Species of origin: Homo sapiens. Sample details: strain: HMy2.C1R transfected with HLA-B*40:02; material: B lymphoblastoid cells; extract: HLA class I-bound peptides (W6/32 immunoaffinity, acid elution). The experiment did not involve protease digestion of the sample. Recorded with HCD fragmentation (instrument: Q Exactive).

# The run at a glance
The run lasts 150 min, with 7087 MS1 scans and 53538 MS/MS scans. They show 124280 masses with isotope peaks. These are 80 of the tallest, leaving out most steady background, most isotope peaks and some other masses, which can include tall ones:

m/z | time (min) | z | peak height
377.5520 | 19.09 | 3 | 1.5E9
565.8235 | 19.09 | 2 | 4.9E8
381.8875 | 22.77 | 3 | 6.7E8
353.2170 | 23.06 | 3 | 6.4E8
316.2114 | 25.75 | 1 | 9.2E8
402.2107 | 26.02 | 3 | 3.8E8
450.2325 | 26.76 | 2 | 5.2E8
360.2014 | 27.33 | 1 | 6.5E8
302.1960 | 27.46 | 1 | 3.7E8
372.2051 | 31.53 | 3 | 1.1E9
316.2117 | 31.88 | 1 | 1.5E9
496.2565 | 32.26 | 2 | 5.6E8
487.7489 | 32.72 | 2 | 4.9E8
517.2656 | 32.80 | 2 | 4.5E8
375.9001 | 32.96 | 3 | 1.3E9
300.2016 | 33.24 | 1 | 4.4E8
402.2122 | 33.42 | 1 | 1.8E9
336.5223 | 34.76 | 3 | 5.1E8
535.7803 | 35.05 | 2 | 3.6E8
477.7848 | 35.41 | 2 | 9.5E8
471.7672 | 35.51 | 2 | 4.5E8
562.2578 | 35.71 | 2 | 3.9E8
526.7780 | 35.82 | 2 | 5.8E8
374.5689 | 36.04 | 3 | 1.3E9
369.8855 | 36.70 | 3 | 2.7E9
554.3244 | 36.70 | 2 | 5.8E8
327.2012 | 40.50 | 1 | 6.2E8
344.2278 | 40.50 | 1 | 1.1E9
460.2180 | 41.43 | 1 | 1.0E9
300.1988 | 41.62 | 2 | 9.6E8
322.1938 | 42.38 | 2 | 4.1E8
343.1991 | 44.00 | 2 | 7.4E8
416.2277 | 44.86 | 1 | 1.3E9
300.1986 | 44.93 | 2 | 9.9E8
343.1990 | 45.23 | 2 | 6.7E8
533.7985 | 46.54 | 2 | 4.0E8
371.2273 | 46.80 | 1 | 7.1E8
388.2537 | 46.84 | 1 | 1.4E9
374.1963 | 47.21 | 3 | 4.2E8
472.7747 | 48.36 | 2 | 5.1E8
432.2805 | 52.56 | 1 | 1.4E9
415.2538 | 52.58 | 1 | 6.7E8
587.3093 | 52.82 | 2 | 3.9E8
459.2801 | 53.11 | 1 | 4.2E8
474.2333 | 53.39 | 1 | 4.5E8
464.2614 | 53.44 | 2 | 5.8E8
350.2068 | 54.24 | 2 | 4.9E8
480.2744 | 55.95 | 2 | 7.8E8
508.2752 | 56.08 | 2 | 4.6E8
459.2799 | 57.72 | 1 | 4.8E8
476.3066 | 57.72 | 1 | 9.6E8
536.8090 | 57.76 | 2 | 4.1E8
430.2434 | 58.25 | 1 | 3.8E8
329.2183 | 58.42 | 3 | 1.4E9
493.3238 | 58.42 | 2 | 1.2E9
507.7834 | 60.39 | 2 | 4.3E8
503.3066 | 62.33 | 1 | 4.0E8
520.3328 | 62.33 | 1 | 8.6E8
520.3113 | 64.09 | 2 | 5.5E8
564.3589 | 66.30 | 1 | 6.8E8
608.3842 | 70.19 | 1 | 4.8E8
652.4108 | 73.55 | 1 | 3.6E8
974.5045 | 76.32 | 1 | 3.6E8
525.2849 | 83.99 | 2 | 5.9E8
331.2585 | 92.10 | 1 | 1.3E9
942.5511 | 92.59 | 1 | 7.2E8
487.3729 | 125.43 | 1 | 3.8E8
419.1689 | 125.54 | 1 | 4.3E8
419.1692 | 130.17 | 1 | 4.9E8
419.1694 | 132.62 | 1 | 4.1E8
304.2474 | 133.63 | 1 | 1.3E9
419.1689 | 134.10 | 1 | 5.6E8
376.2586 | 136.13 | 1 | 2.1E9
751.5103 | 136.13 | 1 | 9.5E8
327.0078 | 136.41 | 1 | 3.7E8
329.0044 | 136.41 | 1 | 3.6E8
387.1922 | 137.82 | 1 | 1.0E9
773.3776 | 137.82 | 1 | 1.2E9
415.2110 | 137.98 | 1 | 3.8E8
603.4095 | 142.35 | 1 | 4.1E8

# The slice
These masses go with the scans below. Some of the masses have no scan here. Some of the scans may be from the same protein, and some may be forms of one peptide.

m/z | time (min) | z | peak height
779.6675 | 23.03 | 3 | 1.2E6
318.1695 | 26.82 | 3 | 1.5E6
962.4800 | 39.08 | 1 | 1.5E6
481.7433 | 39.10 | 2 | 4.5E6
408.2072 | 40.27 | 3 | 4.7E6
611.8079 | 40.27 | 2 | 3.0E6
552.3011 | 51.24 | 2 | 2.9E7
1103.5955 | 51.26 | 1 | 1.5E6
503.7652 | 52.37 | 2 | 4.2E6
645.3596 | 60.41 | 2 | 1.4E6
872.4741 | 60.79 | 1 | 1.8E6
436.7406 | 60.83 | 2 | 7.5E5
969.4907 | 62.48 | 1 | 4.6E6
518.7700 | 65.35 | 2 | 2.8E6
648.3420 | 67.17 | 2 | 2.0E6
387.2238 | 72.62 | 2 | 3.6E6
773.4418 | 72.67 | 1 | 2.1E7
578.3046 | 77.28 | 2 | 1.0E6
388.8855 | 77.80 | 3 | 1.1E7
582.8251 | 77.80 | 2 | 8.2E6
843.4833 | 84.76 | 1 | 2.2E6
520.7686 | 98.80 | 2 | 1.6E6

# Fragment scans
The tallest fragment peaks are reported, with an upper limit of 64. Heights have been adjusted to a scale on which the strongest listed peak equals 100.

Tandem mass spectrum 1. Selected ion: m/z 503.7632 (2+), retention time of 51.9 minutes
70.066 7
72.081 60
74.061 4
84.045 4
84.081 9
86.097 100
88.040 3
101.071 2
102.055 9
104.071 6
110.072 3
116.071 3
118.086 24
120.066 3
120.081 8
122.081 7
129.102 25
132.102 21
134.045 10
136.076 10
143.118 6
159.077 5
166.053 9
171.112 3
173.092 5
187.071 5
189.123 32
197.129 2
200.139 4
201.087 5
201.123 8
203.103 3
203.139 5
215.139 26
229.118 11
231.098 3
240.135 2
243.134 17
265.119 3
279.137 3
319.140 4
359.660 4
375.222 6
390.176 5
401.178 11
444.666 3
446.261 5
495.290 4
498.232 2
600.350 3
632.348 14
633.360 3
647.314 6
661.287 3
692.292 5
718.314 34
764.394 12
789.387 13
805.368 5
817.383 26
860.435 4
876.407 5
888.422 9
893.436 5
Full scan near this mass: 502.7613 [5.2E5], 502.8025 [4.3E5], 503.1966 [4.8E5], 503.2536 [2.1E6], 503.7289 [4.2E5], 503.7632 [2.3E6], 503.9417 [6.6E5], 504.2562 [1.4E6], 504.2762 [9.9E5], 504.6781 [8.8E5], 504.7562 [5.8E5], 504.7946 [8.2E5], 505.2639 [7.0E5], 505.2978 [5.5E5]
Putative peptide: LEGNFAKEV (0.99)
Interpreted peaks: 72.081 imm. V, 84.045 imm. E-H2O, 84.081 imm. K-NH3, 86.097 imm. L/I, 102.055 imm. E, 118.086 y1+, 120.081 imm. F, 159.077 EG-CO internal, 187.071 EG internal, 200.139 AK internal, 215.139 a2+, 229.118 y2-H2O+, 243.134 b2+, 319.140 GNF internal, 375.222 y3+, 390.176 GNFA internal, 446.261 y4+, 764.394 y7+, 876.407 y8-NH3+, 893.436 y8+

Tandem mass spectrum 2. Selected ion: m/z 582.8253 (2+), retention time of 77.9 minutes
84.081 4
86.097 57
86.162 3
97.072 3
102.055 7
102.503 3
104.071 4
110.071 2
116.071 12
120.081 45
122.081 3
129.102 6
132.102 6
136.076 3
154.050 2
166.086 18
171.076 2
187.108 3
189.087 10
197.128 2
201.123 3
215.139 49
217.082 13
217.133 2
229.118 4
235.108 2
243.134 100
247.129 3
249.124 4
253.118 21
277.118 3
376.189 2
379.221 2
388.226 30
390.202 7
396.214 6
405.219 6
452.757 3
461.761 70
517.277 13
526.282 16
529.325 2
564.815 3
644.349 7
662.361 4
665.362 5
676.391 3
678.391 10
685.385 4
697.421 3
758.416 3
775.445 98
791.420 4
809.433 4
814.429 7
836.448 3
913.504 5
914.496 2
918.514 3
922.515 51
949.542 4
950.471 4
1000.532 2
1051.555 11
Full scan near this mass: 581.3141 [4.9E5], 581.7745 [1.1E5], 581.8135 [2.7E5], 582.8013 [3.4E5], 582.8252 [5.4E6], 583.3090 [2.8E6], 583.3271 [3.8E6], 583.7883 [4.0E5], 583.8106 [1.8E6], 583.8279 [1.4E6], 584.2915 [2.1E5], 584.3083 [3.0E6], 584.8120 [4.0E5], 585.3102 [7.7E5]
Putative peptide: LEFPFRKDL (0.99)
Interpreted peaks: 84.081 imm. K-NH3, 86.097 imm. L/I, 102.055 imm. E, 120.081 imm. F, 132.102 y1+, 215.139 a2+, 229.118 y2-H2O+, 243.134 b2+, 247.129 y2+, 249.124 EF-CO internal, 277.118 EF internal, 379.221 y6-H2O++, 388.226 y6++, 390.202 b3+, 452.757 y7-H2O++, 461.761 y7++, 517.277 b8++, 526.282 y8++, 529.325 PFRK internal, 644.349 PFRKD internal, 678.391 y5+, 758.416 y6-NH3+, 775.445 y6+, 918.514 b7+, 922.515 y7+, 1051.555 y8+

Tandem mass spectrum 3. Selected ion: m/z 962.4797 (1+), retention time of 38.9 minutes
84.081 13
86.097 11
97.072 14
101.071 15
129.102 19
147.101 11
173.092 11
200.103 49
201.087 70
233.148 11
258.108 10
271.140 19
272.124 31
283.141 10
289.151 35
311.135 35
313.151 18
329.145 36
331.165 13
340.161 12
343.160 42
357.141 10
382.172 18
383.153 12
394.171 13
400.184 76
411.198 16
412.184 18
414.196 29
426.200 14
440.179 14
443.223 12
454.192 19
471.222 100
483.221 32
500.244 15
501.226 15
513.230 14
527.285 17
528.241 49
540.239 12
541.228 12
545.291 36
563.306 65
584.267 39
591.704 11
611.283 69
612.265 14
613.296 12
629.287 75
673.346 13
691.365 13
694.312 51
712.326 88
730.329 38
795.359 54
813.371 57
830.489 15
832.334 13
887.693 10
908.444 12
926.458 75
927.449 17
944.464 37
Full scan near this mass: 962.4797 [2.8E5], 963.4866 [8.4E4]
Putative peptide: AEAQAGTTTL (0.99)
Interpreted peaks: 86.097 imm. L/I, 101.071 imm. Q, 173.092 a2+, 200.103 AQ internal, 201.087 b2+, 233.148 y2+, 271.140 AQA internal, 272.124 b3+, 311.135 EAQ-H2O internal, 329.145 EAQ internal, 400.184 b4+, 443.223 a5+, 454.192 b5-NH3+, 471.222 b5+, 500.244 a6+, 528.241 b6+, 545.291 y6-H2O+, 563.306 y6+, 611.283 b7-H2O+, 612.265 b7-NH3+, 629.287 b7+, 673.346 y7-H2O+, 691.365 y7+, 712.326 b8-H2O+, 730.329 b8+, 813.371 b9-H2O+, 944.464 prec-H2O+

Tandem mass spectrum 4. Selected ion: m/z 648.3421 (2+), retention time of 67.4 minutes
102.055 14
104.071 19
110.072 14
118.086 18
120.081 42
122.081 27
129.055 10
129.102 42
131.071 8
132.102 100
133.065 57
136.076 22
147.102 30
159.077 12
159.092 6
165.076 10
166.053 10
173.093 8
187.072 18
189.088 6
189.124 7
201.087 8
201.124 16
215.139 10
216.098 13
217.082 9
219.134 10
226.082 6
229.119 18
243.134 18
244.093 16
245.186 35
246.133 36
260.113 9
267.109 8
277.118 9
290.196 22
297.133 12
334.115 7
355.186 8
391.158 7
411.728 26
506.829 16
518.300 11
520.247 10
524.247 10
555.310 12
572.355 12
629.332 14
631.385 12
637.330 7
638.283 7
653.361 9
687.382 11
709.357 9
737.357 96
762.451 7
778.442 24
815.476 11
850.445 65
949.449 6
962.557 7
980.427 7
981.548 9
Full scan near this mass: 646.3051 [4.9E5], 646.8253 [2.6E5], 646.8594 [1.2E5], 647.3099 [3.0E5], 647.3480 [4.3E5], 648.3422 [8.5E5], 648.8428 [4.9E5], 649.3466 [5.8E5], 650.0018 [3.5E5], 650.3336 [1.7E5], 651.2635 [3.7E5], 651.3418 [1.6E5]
Putative peptide: GEFFKDVRQGL (0.99)
Interpreted peaks: 102.055 imm. E, 120.081 imm. F, 132.102 y1+, 159.077 a2+, 187.072 b2+, 189.124 y2+, 555.310 y9++, 572.355 y5+, 687.382 y6+, 815.476 y7+, 962.557 y8+

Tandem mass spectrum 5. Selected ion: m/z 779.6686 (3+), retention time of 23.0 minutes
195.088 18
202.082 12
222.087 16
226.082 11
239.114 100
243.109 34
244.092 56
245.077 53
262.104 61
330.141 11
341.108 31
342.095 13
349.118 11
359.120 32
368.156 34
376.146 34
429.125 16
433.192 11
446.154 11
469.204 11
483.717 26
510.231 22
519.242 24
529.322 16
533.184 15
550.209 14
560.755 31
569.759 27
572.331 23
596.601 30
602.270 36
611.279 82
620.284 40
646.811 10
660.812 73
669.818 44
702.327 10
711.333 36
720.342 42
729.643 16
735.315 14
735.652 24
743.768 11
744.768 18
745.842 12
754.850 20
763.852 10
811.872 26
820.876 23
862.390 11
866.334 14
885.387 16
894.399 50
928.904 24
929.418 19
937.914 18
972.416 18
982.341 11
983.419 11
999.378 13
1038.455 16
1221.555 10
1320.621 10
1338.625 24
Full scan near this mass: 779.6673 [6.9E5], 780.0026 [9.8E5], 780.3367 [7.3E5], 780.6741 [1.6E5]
Putative peptide: THETGTTHTATTVTSNM[Oxidation]SSNQD (0.99)
Interpreted peaks: 202.082 SN internal, 239.114 b2+, 243.109 NQ internal, 244.092 y2-H2O+, 245.077 y2-NH3+, 262.104 y2+, 330.141 SNQ internal, 349.118 SNM[Oxidation] internal, 359.120 y3-NH3+, 368.156 b3+, 376.146 y3+, 433.192 b8++, 446.154 y4-NH3+, 469.204 b4+, 483.717 b9++, 510.231 b10-H2O++, 519.242 b10++, 533.184 y5-NH3+, 550.209 y5+, 560.755 b11-H2O++, 569.759 b11++, 611.279 b12-H2O++, 620.284 b12++, 660.812 b13-H2O++, 669.818 b13++, 711.333 b14-H2O++, 720.342 b14++, 754.850 b15-H2O++, 763.852 b15++, 811.872 b16-H2O++, 820.876 b16++, 885.387 b17-H2O++, 894.399 b17++, 928.904 b18-H2O++, 937.914 b18++, 972.416 b19-H2O++, 982.341 y9-NH3+, 999.378 y9+, 1038.455 b20++, 1221.555 b12-H2O+, 1320.621 b13-H2O+, 1338.625 b13+

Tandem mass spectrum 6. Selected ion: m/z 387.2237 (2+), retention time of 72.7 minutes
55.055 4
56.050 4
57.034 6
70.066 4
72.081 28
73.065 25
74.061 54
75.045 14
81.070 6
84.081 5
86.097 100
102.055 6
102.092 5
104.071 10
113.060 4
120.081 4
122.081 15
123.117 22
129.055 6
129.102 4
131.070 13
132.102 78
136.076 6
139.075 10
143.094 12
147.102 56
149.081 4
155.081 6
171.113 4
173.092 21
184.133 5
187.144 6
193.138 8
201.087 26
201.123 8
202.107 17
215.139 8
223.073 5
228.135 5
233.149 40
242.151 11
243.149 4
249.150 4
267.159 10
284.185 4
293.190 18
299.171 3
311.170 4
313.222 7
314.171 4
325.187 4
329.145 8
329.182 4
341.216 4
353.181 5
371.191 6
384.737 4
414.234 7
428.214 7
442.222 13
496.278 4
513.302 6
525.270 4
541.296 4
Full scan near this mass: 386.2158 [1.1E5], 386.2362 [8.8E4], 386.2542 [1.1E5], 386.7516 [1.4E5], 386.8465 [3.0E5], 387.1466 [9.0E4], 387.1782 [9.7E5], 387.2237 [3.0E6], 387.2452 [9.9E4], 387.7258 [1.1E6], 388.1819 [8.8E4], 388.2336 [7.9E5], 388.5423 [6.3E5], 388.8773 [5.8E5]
Putative peptide: AEIGAVTL (0.99)
Interpreted peaks: 72.081 imm. V, 74.061 imm. T, 86.097 imm. L/I, 102.055 imm. E, 132.102 y1+, 171.113 IG internal, 173.092 a2+, 201.087 b2+, 201.123 VT internal, 215.139 y2-H2O+, 228.135 GAV internal, 233.149 y2+, 242.151 IGA internal, 314.171 b3+, 329.182 GAVT internal, 341.216 IGAV internal, 353.181 b4-H2O+, 371.191 b4+, 513.302 a6+, 541.296 b6+

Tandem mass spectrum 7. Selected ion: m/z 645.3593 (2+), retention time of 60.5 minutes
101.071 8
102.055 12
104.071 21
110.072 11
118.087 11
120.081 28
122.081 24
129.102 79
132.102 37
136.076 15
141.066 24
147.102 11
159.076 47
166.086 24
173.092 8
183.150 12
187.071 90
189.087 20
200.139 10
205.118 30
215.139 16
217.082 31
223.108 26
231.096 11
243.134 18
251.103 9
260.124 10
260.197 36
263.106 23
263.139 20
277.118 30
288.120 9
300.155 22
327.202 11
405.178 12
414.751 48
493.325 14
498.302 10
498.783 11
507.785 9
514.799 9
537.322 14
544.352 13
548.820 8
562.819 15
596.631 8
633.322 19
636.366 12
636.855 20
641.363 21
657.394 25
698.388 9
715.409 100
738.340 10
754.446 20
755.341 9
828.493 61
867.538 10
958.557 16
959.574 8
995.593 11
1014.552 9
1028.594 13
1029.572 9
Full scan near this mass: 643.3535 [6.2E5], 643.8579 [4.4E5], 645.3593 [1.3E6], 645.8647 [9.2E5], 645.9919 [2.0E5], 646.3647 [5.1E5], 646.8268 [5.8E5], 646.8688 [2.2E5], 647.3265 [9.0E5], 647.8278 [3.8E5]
Putative peptide: SEAKKLPIQEF (0.99)
Interpreted peaks: 101.071 imm. Q, 102.055 imm. E, 120.081 imm. F, 166.086 y1+, 189.087 a2+, 217.082 b2+, 260.124 a3+, 277.118 y2-H2O+, 288.120 b3+, 405.178 y3-H2O+, 498.302 b9++, 537.322 y9++, 562.819 b10++, 633.322 y5+, 636.855 prec-NH3++, 657.394 b6+, 754.446 b7+, 867.538 b8+, 995.593 b9+

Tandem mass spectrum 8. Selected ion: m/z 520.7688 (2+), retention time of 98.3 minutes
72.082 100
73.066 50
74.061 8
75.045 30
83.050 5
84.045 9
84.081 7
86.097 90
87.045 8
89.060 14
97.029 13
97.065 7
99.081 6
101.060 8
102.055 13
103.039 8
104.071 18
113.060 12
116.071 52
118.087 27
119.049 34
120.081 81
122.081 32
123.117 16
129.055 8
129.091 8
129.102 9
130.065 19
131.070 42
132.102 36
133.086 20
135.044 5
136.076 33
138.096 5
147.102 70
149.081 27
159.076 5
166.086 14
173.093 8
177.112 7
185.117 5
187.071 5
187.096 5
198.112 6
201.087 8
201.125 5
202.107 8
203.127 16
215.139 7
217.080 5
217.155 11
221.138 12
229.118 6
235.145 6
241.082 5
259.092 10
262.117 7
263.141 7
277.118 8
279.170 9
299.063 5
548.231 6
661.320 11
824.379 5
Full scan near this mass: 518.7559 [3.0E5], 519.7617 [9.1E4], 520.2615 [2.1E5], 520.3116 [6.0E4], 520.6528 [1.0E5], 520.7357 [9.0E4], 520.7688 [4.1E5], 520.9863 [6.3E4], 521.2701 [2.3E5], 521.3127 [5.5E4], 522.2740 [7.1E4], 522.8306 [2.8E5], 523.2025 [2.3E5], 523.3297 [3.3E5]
Putative peptide: AEEFALYVV (0.95)
Interpreted peaks: 72.082 imm. V, 84.045 imm. E-H2O, 86.097 imm. L/I, 102.055 imm. E, 118.087 y1+, 120.081 imm. F, 136.076 imm. Y, 173.093 a2+, 201.087 b2+, 217.155 y2+, 548.231 b5+, 661.320 b6+, 824.379 b7+

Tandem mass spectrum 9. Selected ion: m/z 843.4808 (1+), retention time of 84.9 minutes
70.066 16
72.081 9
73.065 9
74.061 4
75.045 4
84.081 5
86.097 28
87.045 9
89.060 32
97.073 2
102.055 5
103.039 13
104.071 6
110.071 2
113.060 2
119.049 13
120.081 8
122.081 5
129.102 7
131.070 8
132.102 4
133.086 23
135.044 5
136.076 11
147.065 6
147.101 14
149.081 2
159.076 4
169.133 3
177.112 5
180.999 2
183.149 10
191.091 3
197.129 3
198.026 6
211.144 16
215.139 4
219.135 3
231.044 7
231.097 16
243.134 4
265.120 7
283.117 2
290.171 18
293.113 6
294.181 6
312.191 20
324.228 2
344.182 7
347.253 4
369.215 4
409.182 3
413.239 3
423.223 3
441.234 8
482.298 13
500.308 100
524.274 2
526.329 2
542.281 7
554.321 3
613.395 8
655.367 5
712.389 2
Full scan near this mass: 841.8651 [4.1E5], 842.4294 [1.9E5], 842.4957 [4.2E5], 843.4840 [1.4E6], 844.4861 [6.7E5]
Putative peptide: TEIPLTGL (0.99)
Interpreted peaks: 70.066 imm. P, 74.061 a1+, 86.097 imm. L/I, 102.055 imm. E, 132.102 y1+, 159.076 TG internal, 183.149 IP-CO internal, 197.129 LT-H2O internal, 211.144 IP internal, 215.139 LT internal, 231.097 b2+, 243.134 EI internal, 290.171 y3+, 294.181 PLT-H2O internal, 312.191 PLT internal, 324.228 IPL internal, 344.182 b3+, 369.215 PLTG internal, 413.239 a4+, 423.223 b4-H2O+, 441.234 b4+, 482.298 y5-H2O+, 500.308 y5+, 554.321 b5+, 613.395 y6+, 655.367 b6+, 712.389 b7+

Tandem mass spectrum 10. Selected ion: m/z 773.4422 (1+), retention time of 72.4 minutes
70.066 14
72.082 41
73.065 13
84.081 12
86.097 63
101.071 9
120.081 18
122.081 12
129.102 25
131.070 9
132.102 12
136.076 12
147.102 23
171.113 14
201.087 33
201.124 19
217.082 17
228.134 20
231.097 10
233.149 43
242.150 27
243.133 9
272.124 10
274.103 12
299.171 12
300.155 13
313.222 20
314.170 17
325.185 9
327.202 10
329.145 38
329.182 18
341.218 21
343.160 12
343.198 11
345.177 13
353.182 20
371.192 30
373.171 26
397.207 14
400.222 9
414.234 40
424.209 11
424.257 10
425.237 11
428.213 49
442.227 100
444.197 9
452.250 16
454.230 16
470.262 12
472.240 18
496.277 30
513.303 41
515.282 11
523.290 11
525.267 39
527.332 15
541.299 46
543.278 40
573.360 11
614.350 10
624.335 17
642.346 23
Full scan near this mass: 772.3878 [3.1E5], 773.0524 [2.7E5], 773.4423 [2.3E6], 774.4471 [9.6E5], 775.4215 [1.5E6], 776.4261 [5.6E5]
The same neutral mass as scan 6, in a different charge state and at about the same time. The peaks in common include that scan's b2+, b3+, b4+, b6+, y1+ and y2+.
Putative peptide: AEIGAVTL (0.90); or VAEAAVTI (0.10)
More than one peptide fits the precursor and some of the fragments.
Interpreted peaks (best match): 72.082 imm. V, 86.097 imm. L/I, 132.102 y1+, 201.087 b2+, 228.134 GAV internal, 233.149 y2+, 242.150 IGA internal, 300.155 EIG internal, 314.170 b3+, 329.182 GAVT internal, 341.218 IGAV internal, 343.198 a4+, 353.182 b4-H2O+, 371.192 b4+, 414.234 a5+, 442.227 b5+, 513.303 a6+, 523.290 b6-H2O+, 541.299 b6+, 573.360 y6+, 614.350 a7+, 624.335 b7-H2O+, 642.346 b7+

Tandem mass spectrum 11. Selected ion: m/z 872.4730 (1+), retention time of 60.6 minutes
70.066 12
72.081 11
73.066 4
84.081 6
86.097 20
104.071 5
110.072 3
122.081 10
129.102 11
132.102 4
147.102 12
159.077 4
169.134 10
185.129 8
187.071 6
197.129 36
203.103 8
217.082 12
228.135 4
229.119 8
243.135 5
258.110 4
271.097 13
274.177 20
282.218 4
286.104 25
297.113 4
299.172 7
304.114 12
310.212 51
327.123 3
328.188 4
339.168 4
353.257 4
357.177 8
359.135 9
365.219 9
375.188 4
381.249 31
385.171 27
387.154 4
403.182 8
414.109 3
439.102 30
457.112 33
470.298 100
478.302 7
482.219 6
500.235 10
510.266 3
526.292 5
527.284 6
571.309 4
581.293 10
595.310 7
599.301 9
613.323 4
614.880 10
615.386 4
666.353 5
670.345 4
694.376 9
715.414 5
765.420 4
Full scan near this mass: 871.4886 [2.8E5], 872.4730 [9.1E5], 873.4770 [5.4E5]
Putative peptide: SESVPVIAA (0.99)
Interpreted peaks: 70.066 imm. P, 72.081 imm. V, 86.097 imm. L/I, 217.082 b2+, 274.177 y3+, 304.114 b3+, 310.212 PVI internal, 375.188 a4+, 381.249 PVIA internal, 385.171 b4-H2O+, 403.182 b4+, 470.298 y5+, 500.235 b5+, 571.309 a6+, 581.293 b6-H2O+, 599.301 b6+, 694.376 b7-H2O+, 765.420 b8-H2O+

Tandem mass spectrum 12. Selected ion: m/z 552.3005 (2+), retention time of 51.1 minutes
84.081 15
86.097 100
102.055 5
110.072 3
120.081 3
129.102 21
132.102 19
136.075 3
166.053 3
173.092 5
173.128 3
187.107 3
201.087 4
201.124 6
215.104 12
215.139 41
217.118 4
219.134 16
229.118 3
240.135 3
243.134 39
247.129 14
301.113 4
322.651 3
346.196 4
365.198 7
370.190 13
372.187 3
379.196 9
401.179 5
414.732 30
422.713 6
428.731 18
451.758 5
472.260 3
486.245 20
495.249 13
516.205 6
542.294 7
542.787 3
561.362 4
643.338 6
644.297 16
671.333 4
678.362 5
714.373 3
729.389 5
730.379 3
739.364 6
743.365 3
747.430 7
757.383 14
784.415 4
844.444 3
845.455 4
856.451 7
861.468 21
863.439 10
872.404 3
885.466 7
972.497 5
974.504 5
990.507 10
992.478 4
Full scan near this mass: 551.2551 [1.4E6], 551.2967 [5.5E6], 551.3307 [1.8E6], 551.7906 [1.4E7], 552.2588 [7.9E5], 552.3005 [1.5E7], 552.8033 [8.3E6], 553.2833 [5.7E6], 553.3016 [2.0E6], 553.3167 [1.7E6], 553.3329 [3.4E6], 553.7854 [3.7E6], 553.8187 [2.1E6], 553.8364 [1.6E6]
Putative peptide: IENGEKITSL (0.99)
Interpreted peaks: 84.081 imm. K-NH3, 86.097 imm. L/I, 102.055 imm. E, 132.102 y1+, 201.124 y2-H2O+, 215.139 a2+, 219.134 y2+, 243.134 b2+, 301.113 ENG internal, 561.362 y5+, 643.338 a6+, 671.333 b6+, 747.430 y7+, 784.415 b7+, 844.444 y8-NH3+, 861.468 y8+, 885.466 b8+, 972.497 b9+, 990.507 y9+

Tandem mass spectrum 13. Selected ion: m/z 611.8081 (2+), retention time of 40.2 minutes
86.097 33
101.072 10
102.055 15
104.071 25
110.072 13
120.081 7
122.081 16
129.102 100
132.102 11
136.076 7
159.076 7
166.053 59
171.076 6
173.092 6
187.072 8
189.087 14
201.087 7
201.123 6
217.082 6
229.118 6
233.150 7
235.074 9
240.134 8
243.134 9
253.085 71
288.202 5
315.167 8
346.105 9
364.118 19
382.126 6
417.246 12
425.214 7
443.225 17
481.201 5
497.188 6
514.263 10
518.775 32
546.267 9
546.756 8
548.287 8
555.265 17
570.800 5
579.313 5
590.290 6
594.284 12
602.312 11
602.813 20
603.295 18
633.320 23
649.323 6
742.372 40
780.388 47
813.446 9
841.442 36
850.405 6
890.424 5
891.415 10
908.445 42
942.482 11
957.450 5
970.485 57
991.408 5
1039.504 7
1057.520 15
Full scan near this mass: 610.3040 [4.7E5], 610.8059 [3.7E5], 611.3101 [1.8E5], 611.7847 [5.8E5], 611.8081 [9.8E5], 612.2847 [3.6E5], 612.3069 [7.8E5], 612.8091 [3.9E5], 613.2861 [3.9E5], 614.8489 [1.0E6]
Putative peptide: GEKQFSEERI (0.99)
Interpreted peaks: 86.097 imm. L/I, 101.072 imm. Q, 102.055 imm. E, 120.081 imm. F, 132.102 y1+, 159.076 a2+, 187.072 b2+, 288.202 y2+, 315.167 b3+, 417.246 y3+, 425.214 b4-H2O+, 443.225 b4+, 518.775 y8++, 590.290 b5+, 603.295 prec-NH3++, 633.320 y5+, 780.388 y6+, 891.415 y7-NH3+, 908.445 y7+

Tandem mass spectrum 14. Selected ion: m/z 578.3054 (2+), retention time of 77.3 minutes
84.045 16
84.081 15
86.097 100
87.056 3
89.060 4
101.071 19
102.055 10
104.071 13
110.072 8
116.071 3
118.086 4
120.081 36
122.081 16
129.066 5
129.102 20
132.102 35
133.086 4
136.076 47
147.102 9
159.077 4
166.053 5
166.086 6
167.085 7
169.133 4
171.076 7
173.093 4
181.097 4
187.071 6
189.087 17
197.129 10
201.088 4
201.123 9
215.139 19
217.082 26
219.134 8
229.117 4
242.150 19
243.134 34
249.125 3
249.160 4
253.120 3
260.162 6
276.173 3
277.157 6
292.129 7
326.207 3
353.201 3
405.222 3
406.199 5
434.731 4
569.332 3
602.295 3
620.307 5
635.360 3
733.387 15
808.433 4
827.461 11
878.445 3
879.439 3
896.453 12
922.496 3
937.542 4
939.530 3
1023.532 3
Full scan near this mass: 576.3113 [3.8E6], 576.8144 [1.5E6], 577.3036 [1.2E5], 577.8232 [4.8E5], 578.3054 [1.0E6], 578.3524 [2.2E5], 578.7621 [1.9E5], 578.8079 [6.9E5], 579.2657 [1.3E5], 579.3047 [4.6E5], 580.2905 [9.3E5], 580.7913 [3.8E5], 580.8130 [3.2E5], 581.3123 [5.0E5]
Putative peptide: TDFKQLYQI (0.99)
Interpreted peaks: 84.045 imm. Q-NH3, 84.081 imm. K-NH3, 86.097 imm. L/I, 101.071 imm. Q, 120.081 imm. F, 132.102 y1+, 136.076 imm. Y, 189.087 a2+, 217.082 b2+, 242.150 y2-H2O+, 243.134 y2-NH3+, 249.160 LY-CO internal, 260.162 y2+, 276.173 FK internal, 277.157 LY internal, 292.129 YQ internal, 406.199 y3-NH3+, 602.295 b5-H2O+, 620.307 b5+, 733.387 b6+, 878.445 b7-H2O+, 896.453 b7+, 922.496 y7-NH3+, 939.530 y7+

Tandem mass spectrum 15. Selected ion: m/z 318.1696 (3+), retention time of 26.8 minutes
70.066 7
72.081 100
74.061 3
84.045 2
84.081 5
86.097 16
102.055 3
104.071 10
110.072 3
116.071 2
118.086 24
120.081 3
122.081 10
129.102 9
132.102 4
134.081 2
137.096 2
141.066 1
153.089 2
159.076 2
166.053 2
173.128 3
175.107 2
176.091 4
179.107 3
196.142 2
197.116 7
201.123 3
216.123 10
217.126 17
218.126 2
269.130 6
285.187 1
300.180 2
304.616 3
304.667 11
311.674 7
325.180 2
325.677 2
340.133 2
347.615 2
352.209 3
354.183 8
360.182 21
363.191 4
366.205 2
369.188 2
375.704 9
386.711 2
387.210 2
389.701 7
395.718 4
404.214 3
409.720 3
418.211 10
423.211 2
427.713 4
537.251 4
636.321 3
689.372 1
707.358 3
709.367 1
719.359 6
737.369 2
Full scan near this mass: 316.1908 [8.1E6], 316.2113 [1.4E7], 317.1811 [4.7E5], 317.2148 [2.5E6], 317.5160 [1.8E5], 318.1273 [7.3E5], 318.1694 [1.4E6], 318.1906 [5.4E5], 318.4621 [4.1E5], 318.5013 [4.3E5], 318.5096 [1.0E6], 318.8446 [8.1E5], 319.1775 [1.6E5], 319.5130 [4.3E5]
Putative peptide: GEHRGLGAGV (0.99)
Interpreted peaks: 72.081 imm. V, 84.045 imm. E-H2O, 86.097 imm. L/I, 102.055 imm. E, 110.072 imm. H, 118.086 y1+, 159.076 a2+, 175.107 y2+, 269.130 b5++, 354.183 b7++, 389.701 b8++, 418.211 b9++, 423.211 EHR internal, 537.251 b5+, 707.358 b7+

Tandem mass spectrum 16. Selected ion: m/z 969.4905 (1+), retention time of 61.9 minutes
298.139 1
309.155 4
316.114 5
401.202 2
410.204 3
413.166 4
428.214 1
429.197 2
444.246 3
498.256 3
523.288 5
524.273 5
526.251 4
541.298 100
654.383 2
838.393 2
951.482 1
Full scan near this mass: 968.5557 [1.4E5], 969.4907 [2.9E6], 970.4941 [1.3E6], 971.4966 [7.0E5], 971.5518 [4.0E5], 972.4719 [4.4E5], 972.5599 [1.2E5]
Putative peptide: AEDLPPNTL (0.99)
Interpreted peaks: 309.155 PPN internal, 316.114 b3+, 401.202 a4+, 410.204 PPNT internal, 429.197 b4+, 444.246 y4+, 498.256 a5+, 523.288 y5-H2O+, 524.273 y5-NH3+, 526.251 b5+, 541.298 y5+, 654.383 y6+, 838.393 b8+, 951.482 prec-H2O+

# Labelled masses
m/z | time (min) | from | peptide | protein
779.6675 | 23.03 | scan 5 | THETGTTHTATTVTSNM[Oxidation]SSNQD | HCFC1
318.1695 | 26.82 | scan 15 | GEHRGLGAGV | ARAP1
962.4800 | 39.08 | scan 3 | AEAQAGTTTL | HCFC1
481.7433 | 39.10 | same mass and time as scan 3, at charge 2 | AEAQAGTTTL | HCFC1
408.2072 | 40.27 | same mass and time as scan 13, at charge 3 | GEKQFSEERI | FEN1
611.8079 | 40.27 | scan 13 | GEKQFSEERI | FEN1
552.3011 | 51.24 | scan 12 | IENGEKITSL | NUP62
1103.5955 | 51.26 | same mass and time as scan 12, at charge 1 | IENGEKITSL | NUP62
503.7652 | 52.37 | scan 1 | LEGNFAKEV | RNGTT
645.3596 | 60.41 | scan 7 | SEAKKLPIQEF | FEN1
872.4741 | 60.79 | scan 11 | SESVPVIAA | CEP120
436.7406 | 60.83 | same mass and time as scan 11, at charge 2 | SESVPVIAA | CEP120
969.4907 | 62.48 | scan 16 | AEDLPPNTL | SBNO1
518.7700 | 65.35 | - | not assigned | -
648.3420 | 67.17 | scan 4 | GEFFKDVRQGL | SBNO1
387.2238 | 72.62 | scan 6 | AEIGAVTL | TSEN34
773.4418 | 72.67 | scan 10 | AEIGAVTL | TSEN34
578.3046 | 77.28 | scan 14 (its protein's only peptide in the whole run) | TDFKQLYQI | CSNK2A2 (rests on one peptide)
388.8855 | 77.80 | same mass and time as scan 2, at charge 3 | LEFPFRKDL | RNGTT
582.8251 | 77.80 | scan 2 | LEFPFRKDL | RNGTT
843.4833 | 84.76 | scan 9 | TEIPLTGL | CEP120
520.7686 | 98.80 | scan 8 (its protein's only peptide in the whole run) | AEEFALYVV | RASSF2 (rests on one peptide)

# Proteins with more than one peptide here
- Scans 1 and 2: 2 peptides of mRNA-capping enzyme (RNGTT, O60942). These scans cover residues 325-333 and 425-433 of its 597 residues.
- Scans 3 and 5: 2 peptides of Host cell factor 1 (HCFC1, P51610). These scans cover residues 1424-1445 and 1593-1602 of its 2035 residues.
- Scans 4 and 16: 2 peptides of Protein strawberry notch homolog 1 (SBNO1, A3KN83). These scans cover residues 866-874 and 1069-1079 of its 1393 residues.
- Scans 7 and 13: 2 peptides of Flap endonuclease 1 (FEN1, P39748). These scans cover residues 197-207 and 312-321 of its 380 residues.
- Scans 9 and 11: 2 peptides of Centrosomal protein of 120 kDa (CEP120, Q8N960). These scans cover residues 283-290 and 578-586 of its 986 residues.